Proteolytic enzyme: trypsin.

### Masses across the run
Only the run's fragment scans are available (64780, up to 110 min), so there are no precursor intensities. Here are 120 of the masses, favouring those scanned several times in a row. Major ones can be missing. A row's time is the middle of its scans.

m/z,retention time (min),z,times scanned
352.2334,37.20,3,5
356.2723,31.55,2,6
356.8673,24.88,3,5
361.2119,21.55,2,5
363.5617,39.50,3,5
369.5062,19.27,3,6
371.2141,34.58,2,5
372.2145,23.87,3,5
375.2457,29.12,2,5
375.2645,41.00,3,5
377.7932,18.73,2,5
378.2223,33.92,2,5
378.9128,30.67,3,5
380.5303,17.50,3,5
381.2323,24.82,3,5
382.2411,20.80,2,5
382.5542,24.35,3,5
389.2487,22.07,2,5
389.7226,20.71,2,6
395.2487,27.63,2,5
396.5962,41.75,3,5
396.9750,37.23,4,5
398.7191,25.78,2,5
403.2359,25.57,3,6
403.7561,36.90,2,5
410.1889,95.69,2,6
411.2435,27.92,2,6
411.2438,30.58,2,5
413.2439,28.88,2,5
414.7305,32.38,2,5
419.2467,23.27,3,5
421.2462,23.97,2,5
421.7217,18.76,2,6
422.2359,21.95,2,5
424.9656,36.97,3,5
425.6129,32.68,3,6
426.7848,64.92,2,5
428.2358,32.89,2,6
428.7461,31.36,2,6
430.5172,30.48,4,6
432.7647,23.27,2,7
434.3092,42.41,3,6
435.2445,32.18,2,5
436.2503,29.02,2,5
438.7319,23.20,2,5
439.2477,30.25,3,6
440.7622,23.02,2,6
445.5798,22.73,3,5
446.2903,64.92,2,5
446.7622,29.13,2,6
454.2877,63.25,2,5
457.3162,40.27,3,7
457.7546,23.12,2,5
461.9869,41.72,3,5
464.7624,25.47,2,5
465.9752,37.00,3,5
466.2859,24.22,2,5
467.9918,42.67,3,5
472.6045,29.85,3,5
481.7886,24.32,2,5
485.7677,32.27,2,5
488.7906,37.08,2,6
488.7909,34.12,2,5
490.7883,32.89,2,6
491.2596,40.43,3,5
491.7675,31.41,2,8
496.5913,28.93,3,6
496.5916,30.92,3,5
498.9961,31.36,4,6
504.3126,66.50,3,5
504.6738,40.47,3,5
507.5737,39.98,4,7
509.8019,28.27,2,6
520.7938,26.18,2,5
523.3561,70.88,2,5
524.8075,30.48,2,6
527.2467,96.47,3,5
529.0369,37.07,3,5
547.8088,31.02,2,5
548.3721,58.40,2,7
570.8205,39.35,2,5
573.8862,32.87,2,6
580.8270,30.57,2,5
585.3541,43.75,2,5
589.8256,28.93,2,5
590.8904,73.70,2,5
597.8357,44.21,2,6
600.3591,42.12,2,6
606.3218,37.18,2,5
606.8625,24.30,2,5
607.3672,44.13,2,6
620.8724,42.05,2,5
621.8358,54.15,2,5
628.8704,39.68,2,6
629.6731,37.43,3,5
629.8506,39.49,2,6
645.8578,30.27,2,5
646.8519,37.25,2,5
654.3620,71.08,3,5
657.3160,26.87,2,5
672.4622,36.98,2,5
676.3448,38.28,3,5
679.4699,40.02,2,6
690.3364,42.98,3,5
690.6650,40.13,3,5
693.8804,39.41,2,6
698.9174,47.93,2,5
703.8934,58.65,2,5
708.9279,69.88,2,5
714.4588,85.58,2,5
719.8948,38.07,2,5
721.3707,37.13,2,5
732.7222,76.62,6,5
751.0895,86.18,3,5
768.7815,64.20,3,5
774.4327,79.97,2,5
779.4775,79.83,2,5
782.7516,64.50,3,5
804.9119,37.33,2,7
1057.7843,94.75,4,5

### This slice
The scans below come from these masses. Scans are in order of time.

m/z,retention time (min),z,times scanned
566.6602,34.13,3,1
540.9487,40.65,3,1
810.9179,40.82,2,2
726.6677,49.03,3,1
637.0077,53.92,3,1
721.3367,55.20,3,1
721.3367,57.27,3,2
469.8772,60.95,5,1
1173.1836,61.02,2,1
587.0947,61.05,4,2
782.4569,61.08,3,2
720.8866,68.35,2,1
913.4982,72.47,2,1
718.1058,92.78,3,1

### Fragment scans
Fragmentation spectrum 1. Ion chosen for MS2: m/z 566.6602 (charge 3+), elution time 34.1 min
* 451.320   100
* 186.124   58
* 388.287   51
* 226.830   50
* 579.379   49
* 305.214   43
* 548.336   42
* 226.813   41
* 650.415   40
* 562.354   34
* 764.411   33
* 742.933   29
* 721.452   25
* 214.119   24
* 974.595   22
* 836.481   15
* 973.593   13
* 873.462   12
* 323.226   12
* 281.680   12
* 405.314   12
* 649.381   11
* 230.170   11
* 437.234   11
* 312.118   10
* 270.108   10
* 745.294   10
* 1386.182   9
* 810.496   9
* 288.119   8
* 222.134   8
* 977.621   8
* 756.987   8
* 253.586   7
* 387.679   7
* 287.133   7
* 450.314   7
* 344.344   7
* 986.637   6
What it could be: no reliable match

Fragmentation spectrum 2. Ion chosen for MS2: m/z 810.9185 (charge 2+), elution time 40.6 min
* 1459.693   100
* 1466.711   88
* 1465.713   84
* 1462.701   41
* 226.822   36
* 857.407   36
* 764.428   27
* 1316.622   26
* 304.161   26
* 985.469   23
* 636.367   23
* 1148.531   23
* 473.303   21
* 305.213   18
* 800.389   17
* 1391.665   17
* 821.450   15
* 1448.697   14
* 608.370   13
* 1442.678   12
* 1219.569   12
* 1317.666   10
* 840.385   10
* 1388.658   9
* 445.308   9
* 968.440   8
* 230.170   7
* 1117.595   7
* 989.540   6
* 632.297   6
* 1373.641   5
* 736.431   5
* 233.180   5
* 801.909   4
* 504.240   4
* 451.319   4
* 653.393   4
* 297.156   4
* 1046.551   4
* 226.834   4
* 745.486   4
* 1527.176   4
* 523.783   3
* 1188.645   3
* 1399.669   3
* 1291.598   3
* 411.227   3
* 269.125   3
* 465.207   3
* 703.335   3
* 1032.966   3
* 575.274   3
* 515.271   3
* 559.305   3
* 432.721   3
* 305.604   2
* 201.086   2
What it could be:
#1 (+304.21)-PAYQGPAGAAEER (prob. 0.99)
Ions assigned:
297.156 → PAGA internal
304.161 → y2
305.213 → cleaved tag
445.308 → a2
473.303 → b2
504.240 → y4
575.274 → y5
608.370 → a3
632.297 → y6
636.367 → b3
703.335 → y7
736.431 → a4
764.428 → b4
800.389 → y8
801.909 → precursor-H2O++
821.450 → b5
840.385 → y9-NH3
857.407 → y9
968.440 → y10-NH3
985.469 → y10
989.540 → b7
1046.551 → b8
1117.595 → b9
1148.531 → y11
1219.569 → y12
1317.666 → b11

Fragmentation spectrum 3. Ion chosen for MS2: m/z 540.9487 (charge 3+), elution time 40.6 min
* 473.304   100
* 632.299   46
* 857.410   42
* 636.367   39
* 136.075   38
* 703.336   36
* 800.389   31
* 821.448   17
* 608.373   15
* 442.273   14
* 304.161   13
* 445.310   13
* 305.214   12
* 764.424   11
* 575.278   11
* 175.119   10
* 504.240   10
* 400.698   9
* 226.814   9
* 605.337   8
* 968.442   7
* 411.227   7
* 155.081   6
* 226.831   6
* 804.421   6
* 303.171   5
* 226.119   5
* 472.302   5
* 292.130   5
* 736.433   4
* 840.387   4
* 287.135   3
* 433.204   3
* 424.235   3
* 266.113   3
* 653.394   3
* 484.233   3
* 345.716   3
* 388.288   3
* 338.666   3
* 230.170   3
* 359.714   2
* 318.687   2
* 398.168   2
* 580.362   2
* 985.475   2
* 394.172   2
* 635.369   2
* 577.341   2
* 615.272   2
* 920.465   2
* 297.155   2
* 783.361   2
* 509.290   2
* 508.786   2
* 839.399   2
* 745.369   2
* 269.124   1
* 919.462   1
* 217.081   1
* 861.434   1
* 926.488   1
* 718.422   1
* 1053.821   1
Same neutral mass as scan 2, at another charge and at about the same time. The peaks in common include that scan's y2, y4, y5, y6, y7, y8, y9 and y10.
What it could be:
#1 (+304.21)-PAYQGPAGAAEER (prob. 0.99)
Ions assigned:
136.075 → imm. Y
155.081 → GP internal
175.119 → y1
226.119 → GPA internal
287.135 → y2-NH3
292.130 → YQ internal
297.155 → PAGA internal
304.161 → y2
305.214 → cleaved tag
400.698 → y8++
433.204 → y3
445.310 → a2
473.304 → b2
484.233 → y10-H2O++
504.240 → y4
575.278 → y5
608.373 → a3
615.272 → y6-NH3
632.299 → y6
636.367 → b3
703.336 → y7
736.433 → a4
764.424 → b4
783.361 → y8-NH3
800.389 → y8
804.421 → b5-NH3
821.448 → b5
839.399 → y9-H2O
840.387 → y9-NH3
857.410 → y9
968.442 → y10-NH3
985.475 → y10

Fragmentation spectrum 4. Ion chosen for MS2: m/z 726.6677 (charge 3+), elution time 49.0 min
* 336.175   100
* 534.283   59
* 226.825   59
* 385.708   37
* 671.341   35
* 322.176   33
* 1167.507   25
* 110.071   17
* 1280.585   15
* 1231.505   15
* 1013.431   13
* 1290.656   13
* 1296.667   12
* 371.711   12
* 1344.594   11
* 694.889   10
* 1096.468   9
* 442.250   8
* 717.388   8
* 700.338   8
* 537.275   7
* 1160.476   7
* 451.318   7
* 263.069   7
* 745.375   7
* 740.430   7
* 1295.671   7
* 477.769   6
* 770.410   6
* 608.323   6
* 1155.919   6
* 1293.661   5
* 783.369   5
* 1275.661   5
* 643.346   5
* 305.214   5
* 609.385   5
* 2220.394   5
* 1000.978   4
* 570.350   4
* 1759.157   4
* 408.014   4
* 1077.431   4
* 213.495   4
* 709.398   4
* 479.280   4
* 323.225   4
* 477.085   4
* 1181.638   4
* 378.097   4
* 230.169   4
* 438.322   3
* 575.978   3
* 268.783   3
What it could be:
#1 (+304.21)-GGDHVIAM(+15.99)DDM(+15.99)YGGTFR (prob. 0.99)
Ions assigned:
110.071 → imm. H
263.069 → M(+15.99)D internal
305.214 → cleaved tag
336.175 → b4++
378.097 → M(+15.99)DD internal
385.708 → b5++
442.250 → b6++
477.769 → b7++
534.283 → b3
537.275 → y5
643.346 → a4
671.341 → b4
700.338 → y6
770.410 → b5
1013.431 → y9-CH4SO
1077.431 → y9
1231.505 → y11-CH4SO
1344.594 → y12-CH4SO

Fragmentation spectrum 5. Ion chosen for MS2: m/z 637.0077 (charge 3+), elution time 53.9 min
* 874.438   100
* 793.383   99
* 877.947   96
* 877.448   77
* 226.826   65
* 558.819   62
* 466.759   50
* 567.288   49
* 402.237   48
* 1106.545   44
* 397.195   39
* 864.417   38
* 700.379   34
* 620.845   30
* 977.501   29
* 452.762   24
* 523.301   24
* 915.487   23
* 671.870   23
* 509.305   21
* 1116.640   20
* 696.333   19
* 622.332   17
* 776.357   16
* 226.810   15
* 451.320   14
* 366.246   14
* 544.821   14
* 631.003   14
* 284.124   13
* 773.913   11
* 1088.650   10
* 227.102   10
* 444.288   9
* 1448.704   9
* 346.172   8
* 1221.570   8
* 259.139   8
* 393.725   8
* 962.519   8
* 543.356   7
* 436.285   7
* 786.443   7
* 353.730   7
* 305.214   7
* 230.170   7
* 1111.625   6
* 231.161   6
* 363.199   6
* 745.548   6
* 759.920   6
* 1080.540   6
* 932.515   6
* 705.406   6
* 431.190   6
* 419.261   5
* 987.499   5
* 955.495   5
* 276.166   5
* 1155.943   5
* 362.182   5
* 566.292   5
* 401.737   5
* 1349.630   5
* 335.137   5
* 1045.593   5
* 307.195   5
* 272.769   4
What it could be:
#1 (+304.21)-RVQDELAPEGFSTR (prob. 0.99)
Ions assigned:
227.102 → PE internal
231.161 → b1++
259.139 → y2-NH3
276.166 → y2
284.124 → PEG internal
305.214 → cleaved tag
346.172 → y3-NH3
363.199 → y3
393.725 → b4-NH3++
397.195 → y7++
402.237 → b4++
431.190 → PEGF internal
466.759 → b5++
523.301 → b6++
543.356 → b2-NH3
558.819 → b7++
567.288 → y5
631.003 → precursor-H2O+++
671.870 → b9++
696.333 → y6
700.379 → b10++
773.913 → b11++
776.357 → y7-NH3
786.443 → b4-NH3
793.383 → y7
864.417 → y8
915.487 → b5-NH3
932.515 → b5
977.501 → y9
1045.593 → b6
1106.545 → y10
1116.640 → b7
1221.570 → y11
1349.630 → y12
1448.704 → y13

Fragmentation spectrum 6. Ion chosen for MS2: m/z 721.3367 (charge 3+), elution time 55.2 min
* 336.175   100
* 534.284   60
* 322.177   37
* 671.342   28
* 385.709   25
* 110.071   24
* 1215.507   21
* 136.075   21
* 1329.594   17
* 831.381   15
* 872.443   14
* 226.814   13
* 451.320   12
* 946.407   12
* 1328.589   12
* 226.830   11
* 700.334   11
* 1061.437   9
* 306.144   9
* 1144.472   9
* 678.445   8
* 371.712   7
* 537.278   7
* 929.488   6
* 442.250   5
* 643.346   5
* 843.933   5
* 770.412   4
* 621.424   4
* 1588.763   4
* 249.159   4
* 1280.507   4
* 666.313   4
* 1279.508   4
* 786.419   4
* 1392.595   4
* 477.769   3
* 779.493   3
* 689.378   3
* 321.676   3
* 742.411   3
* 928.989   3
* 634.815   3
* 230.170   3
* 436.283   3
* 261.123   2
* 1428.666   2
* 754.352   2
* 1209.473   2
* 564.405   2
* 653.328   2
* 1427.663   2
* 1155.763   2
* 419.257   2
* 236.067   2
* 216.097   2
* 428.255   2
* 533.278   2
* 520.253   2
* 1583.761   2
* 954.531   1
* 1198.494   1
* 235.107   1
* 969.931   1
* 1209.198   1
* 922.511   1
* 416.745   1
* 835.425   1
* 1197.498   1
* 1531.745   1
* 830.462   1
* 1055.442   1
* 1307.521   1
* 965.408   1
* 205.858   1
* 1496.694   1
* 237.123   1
Compared with scan 4, this peptide measures about 15.99 Da lighter. Recurring here: scan 4's b4, b4++, b5, b5++, b6++, b7++, y5 and y6. Shifted by that mass: scan 4's y9 to 1061.437.
What it could be:
#1 (+304.21)-GGDHVIAM(+15.99)DDMYGGTFR (prob. 0.99)
Ions assigned:
110.071 → imm. H
136.075 → imm. Y
216.097 → GGT internal
306.144 → GTF internal
336.175 → b4++
385.709 → b5++
419.257 → b2
442.250 → b6++
477.769 → b7++
520.253 → y5-NH3
534.284 → b3
537.278 → y5
643.346 → a4
653.328 → b4-H2O
666.313 → b10++
671.342 → b4
700.334 → y6
742.411 → a5
770.412 → b5
831.381 → y7
946.407 → y8
954.531 → b7
1061.437 → y9
1144.472 → y10-CH4SO
1215.507 → y11-CH4SO
1279.508 → y11
1280.507 → y11 13C
1328.589 → y12-CH4SO
1329.594 → y12-CH4SO 13C
1392.595 → y12
1427.663 → y13-CH4SO
1428.666 → y13-CH4SO 13C

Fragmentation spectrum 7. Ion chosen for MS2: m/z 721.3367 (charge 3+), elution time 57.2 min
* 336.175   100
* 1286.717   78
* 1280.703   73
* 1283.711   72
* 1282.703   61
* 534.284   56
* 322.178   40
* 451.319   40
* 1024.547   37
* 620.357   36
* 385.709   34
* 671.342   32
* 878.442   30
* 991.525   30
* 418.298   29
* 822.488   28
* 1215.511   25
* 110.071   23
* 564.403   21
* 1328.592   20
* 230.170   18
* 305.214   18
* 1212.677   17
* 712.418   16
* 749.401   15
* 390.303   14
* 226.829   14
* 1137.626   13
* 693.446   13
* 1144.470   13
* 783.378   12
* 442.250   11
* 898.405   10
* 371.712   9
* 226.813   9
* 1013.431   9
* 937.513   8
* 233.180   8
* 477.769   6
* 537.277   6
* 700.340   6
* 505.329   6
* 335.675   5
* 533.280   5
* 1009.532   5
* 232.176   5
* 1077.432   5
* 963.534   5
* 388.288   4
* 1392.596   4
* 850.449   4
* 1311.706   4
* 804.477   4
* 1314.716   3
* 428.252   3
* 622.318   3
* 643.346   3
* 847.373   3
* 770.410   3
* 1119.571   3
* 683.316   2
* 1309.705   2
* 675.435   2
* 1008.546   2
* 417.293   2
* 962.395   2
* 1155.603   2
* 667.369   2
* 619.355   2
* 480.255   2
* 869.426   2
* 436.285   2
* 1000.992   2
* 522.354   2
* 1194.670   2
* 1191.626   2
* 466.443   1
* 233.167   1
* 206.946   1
Same precursor as scan 6, but 2 min later. A modification may sit on another residue here, which would move the fragments between the two sites. Shared peaks include scan 6's b4++, b5, b5++, b6++, b7++, y5, y6 and y12.
What it could be:
#1 (+304.21)-GGDHVIAMDDM(+15.99)YGGTFR (prob. 0.99)
Ions assigned:
110.071 → imm. H
305.214 → cleaved tag
336.175 → b4++
385.709 → b5++
442.250 → b6++
477.769 → b7++
480.255 → y4
534.284 → b3
537.277 → y5
643.346 → a4
671.342 → b4
683.316 → y6-NH3
700.340 → y6
770.410 → b5
783.378 → y7-CH4SO
847.373 → y7
898.405 → y8-CH4SO
962.395 → y8
1013.431 → y9-CH4SO
1077.432 → y9
1144.470 → y10-CH4SO
1215.511 → y11-CH4SO
1328.592 → y12-CH4SO
1392.596 → y12
Apparently also in the isolation window: (+304.21)-LSDEELK(+304.21)/2 at m/z 721.42, with y1 451.319, b2 505.329, y2 564.403, b3 620.357, y3 693.446, b4 749.401, y4 822.488, b5 878.442, y5 937.513, b6 991.525, y6 1024.547

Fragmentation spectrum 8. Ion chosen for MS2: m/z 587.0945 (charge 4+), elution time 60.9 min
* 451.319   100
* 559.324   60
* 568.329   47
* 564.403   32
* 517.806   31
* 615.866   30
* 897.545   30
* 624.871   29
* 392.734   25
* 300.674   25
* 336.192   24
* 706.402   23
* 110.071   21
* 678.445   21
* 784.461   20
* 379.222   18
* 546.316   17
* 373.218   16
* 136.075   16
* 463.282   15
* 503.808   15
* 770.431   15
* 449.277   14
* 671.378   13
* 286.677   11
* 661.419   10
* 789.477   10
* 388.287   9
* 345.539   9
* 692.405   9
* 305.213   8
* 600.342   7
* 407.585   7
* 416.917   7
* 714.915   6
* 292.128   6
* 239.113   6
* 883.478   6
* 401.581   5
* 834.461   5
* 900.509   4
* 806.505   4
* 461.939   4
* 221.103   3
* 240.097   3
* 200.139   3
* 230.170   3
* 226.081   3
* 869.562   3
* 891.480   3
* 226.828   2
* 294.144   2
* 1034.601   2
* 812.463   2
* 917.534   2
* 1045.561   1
What it could be:
#1 (+304.21)-TGHALLHTLYQQNLK(+304.21) (prob. 0.99)
Ions assigned:
110.071 → imm. H
136.075 → imm. Y
221.103 → HT-H2O internal
239.113 → HT internal
292.128 → YQ internal
300.674 → b3++
305.213 → cleaved tag
336.192 → b4++
345.539 → b7+++
379.222 → b8+++
392.734 → b5++
416.917 → b9+++
449.277 → b6++
451.319 → y1
463.282 → b2
517.806 → b7++
559.324 → b8-H2O++
564.403 → y2
568.329 → b8++
600.342 → b3
615.866 → b9-H2O++
624.871 → b9++
661.419 → y3-NH3
671.378 → b4
678.445 → y3
706.402 → b10++
770.431 → b11++
784.461 → b5
789.477 → y4-NH3
806.505 → y4
834.461 → b12++
891.480 → b13++
897.545 → b6
917.534 → y5-NH3
1034.601 → b7

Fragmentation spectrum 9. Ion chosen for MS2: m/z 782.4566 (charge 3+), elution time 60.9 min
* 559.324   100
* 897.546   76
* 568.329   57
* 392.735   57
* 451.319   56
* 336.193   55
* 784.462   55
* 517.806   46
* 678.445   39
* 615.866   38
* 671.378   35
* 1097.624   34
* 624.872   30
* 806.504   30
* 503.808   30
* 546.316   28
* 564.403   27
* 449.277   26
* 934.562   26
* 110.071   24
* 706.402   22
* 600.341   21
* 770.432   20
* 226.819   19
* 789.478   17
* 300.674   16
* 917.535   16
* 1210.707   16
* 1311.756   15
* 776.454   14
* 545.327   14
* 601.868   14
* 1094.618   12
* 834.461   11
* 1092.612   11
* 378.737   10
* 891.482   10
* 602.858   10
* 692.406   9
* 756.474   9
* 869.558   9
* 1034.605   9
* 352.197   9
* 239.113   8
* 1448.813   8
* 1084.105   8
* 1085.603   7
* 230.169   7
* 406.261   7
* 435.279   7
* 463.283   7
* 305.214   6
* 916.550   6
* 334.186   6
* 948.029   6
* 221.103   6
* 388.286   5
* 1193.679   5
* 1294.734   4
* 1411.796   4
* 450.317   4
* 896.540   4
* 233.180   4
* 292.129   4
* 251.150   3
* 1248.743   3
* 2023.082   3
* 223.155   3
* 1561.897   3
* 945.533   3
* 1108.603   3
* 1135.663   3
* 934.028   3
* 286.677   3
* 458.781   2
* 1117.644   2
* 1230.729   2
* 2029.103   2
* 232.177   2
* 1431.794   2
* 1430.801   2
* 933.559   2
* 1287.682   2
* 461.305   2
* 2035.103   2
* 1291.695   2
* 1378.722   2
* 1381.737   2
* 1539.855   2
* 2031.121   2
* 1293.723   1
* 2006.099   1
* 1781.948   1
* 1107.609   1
The same neutral mass as scan 8, in a different charge state and at about the same time. Shared peaks include scan 8's b10++, b11++, b12++, b13++, y1, y2, y3 and y4.
What it could be:
#1 (+304.21)-TGHALLHTLYQQNLK(+304.21) (prob. 0.99)
Ions assigned:
110.071 → imm. H
221.103 → HT-H2O internal
223.155 → LH-CO internal
239.113 → HT internal
251.150 → LH internal
292.129 → YQ internal
300.674 → b3++
305.214 → cleaved tag
334.186 → LHT-H2O internal
336.193 → b4++
352.197 → LHT internal
392.735 → b5++
406.261 → b1
449.277 → b6++
451.319 → y1
463.283 → b2
517.806 → b7++
559.324 → b8-H2O++
564.403 → y2
568.329 → b8++
600.341 → b3
615.866 → b9-H2O++
624.872 → b9++
671.378 → b4
678.445 → y3
706.402 → b10++
770.432 → b11++
776.454 → precursor-H2O+++
784.462 → b5
789.478 → y4-NH3
806.504 → y4
834.461 → b12++
891.482 → b13++
897.546 → b6
917.535 → y5-NH3
934.562 → y5
948.029 → b14++
1034.605 → b7
1097.624 → y6
1117.644 → b8-H2O
1193.679 → y7-NH3
1210.707 → y7
1230.729 → b9-H2O
1248.743 → b9
1294.734 → y8-NH3
1311.756 → y8
1411.796 → b10
1430.801 → y9-H2O
1431.794 → y9-NH3
1448.813 → y9
1539.855 → b11
1561.897 → y10
1781.948 → b13

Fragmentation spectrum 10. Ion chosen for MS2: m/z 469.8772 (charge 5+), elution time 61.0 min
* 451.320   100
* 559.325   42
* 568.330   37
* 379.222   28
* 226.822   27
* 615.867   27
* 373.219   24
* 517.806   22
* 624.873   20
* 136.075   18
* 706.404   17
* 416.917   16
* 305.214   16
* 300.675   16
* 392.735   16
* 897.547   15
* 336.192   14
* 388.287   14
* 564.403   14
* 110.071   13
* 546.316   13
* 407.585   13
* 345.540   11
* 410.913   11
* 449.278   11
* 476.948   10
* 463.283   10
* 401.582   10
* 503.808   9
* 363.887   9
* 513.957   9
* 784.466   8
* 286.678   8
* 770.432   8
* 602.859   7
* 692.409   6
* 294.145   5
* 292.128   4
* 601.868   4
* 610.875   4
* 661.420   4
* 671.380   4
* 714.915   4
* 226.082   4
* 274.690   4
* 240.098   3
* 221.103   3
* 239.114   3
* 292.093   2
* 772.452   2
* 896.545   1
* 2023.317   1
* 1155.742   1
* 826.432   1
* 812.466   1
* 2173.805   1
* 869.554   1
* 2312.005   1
Same neutral mass as scan 8, in a different charge state and at about the same time. Recurring here: that scan's b8++, b8+++, b9++, b9+++, b10++, b11++, y1 and y2.
What it could be:
#1 (+304.21)-TGHALLHTLYQQNLK(+304.21) (prob. 0.99)
Ions assigned:
110.071 → imm. H
136.075 → imm. Y
221.103 → HT-H2O internal
239.114 → HT internal
292.128 → YQ internal
300.675 → b3++
305.214 → cleaved tag
336.192 → b4++
345.540 → b7+++
379.222 → b8+++
392.735 → b5++
416.917 → b9+++
449.278 → b6++
451.320 → y1
463.283 → b2
513.957 → b11+++
517.806 → b7++
559.325 → b8-H2O++
564.403 → y2
568.330 → b8++
615.867 → b9-H2O++
624.873 → b9++
661.420 → y3-NH3
671.380 → b4
706.404 → b10++
770.432 → b11++
772.452 → y10-H2O++
784.466 → b5
869.554 → a6
897.547 → b6

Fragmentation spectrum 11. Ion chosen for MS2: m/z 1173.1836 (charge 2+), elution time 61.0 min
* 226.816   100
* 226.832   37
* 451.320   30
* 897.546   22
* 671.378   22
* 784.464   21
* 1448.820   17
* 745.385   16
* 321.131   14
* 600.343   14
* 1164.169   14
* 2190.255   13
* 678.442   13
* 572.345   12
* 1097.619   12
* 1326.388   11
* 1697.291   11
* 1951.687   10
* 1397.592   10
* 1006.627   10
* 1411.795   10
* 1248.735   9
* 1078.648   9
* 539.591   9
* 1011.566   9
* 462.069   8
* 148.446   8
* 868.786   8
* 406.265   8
Same neutral mass as scan 10, in a different charge state and at about the same time. The peaks in common include scan 10's b4, b5, b6 and y1.
What it could be:
#1 (+304.21)-TGHALLHTLYQQNLK(+304.21) (prob. 0.99)
Ions assigned:
406.265 → b1
451.320 → y1
572.345 → a3
600.343 → b3
671.378 → b4
678.442 → y3
784.464 → b5
897.546 → b6
1097.619 → y6
1164.169 → precursor-H2O++
1248.735 → b9
1411.795 → b10
1448.820 → y9

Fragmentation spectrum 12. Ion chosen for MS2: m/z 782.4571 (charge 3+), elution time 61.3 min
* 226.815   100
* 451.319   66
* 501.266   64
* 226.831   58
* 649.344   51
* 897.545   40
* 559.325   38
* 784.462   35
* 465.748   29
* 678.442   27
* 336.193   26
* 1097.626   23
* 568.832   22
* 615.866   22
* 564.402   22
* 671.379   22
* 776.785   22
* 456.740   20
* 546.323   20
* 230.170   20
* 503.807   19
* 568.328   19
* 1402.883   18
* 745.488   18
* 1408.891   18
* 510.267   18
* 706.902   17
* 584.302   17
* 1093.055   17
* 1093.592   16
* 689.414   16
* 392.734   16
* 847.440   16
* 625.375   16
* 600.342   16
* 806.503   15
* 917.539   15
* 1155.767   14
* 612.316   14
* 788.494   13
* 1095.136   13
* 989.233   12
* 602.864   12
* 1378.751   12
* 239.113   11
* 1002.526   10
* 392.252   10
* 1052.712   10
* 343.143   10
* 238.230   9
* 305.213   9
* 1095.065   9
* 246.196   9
Same neutral mass as scan 10, in a different charge state and at about the same time. Recurring here: scan 10's b4, b4++, b5, b5++, b6, b8++, y1 and y2.
What it could be:
#1 (+304.21)-TGHALLHTLYQQNLK(+304.21) (prob. 0.99)
Ions assigned:
305.213 → cleaved tag
336.193 → b4++
392.734 → b5++
451.319 → y1
559.325 → b8-H2O++
564.402 → y2
568.328 → b8++
568.832 → b8++ 13C
600.342 → b3
615.866 → b9-H2O++
671.379 → b4
678.442 → y3
776.785 → precursor-NH3+++
784.462 → b5
788.494 → y4-H2O
806.503 → y4
897.545 → b6
917.539 → y5-NH3
1097.626 → y6

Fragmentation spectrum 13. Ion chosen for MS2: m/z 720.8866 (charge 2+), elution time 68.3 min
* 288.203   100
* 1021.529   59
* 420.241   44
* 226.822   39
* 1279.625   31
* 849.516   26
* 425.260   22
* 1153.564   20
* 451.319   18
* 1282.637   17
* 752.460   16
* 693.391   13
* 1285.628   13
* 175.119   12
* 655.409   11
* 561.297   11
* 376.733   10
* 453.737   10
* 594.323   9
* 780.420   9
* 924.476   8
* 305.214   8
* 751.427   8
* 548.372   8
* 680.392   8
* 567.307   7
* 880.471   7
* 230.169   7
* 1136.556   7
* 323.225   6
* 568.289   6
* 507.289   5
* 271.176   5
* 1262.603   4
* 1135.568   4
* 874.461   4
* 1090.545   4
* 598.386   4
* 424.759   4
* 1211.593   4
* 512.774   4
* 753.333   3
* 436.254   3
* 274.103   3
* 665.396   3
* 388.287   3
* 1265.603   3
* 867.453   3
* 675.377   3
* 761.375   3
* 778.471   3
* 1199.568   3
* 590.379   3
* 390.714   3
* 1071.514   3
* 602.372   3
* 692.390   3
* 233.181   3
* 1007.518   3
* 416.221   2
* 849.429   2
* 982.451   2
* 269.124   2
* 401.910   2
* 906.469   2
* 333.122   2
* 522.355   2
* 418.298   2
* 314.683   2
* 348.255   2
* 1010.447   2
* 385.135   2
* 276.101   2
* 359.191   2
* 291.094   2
What it could be:
#1 (+304.21)-N(+0.98)FLAETGDIR (prob. 0.99)
Ions assigned:
175.119 → y1
271.176 → y2-NH3
274.103 → TGD internal
288.203 → y2
305.214 → cleaved tag
420.241 → b1
561.297 → y5
567.307 → b2
680.392 → b3
751.427 → b4
761.375 → y7
874.461 → y8
880.471 → b5
1021.529 → y9
1153.564 → b8

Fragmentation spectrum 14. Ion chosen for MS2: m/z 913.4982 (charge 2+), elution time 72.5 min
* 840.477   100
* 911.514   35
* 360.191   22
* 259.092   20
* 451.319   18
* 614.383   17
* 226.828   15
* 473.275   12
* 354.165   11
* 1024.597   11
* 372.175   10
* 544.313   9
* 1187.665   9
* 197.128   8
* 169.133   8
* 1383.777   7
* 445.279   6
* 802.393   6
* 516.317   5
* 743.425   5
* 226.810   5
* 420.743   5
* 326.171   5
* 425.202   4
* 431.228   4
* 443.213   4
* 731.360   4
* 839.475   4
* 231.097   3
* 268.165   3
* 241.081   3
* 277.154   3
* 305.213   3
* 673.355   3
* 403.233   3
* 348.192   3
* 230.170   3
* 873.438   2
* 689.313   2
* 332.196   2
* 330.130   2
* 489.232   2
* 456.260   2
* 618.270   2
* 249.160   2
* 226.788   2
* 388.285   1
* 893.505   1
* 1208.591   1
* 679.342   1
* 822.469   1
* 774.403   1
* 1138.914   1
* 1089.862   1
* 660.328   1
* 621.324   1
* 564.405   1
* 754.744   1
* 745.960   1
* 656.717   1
What it could be:
#1 EEIAPVYLAPEYK(+304.21) (prob. 0.99)
Ions assigned:
169.133 → PV-CO internal
197.128 → PV internal
231.097 → a2
241.081 → b2-H2O
249.160 → YL-CO internal
259.092 → b2
268.165 → APV internal
277.154 → YL internal
305.213 → cleaved tag
348.192 → YLA internal
354.165 → b3-H2O
360.191 → PVY internal
372.175 → b3
425.202 → b4-H2O
431.228 → APVY internal
443.213 → b4
451.319 → y1
473.275 → PVYL internal
544.313 → PVYLA internal
614.383 → y2
621.324 → b6-H2O
743.425 → y3
774.403 → a7
802.393 → b7
822.469 → y4-H2O
840.477 → y4
893.505 → y5-H2O
911.514 → y5
1024.597 → y6
1187.665 → y7
1383.777 → y9

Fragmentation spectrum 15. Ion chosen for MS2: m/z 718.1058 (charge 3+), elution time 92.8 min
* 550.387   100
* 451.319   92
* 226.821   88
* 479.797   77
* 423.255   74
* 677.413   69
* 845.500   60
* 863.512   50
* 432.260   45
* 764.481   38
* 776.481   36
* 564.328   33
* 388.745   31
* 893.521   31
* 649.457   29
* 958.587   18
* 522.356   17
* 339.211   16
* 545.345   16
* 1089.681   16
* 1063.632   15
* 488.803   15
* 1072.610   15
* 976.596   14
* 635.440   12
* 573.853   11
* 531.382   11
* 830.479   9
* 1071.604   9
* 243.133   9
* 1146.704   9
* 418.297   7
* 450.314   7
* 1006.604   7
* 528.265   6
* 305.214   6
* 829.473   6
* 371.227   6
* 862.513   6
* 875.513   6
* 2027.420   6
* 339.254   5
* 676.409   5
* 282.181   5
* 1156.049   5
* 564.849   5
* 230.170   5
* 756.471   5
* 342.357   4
What it could be:
#1 (+304.21)-STALVSLLGLEDVVK(+304.21) (prob. 0.99)
Ions assigned:
243.133 → LE internal
305.214 → cleaved tag
371.227 → ALVS internal
451.319 → y1
550.387 → y2
564.328 → b3
649.457 → y3
677.413 → b4
764.481 → y4
776.481 → b5
845.500 → b6-H2O
863.512 → b6
875.513 → y5-H2O
893.521 → y5
958.587 → b7-H2O
976.596 → b7
1006.604 → y6
1063.632 → y7
1089.681 → b8
1146.704 → b9

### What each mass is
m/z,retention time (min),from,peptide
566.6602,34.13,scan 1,not assigned
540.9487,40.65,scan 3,(+304.21)-PAYQGPAGAAEER
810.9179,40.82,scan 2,(+304.21)-PAYQGPAGAAEER
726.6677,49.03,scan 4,(+304.21)-GGDHVIAM(+15.99)DDM(+15.99)YGGTFR
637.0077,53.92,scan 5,(+304.21)-RVQDELAPEGFSTR
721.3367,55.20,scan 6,(+304.21)-GGDHVIAM(+15.99)DDMYGGTFR
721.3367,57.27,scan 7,(+304.21)-GGDHVIAMDDM(+15.99)YGGTFR
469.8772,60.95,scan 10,(+304.21)-TGHALLHTLYQQNLK(+304.21)
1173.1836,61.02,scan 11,(+304.21)-TGHALLHTLYQQNLK(+304.21)
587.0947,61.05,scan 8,(+304.21)-TGHALLHTLYQQNLK(+304.21)
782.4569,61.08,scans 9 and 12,(+304.21)-TGHALLHTLYQQNLK(+304.21)
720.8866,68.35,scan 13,(+304.21)-N(+0.98)FLAETGDIR
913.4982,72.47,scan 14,EEIAPVYLAPEYK(+304.21)
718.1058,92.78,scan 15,(+304.21)-STALVSLLGLEDVVK(+304.21)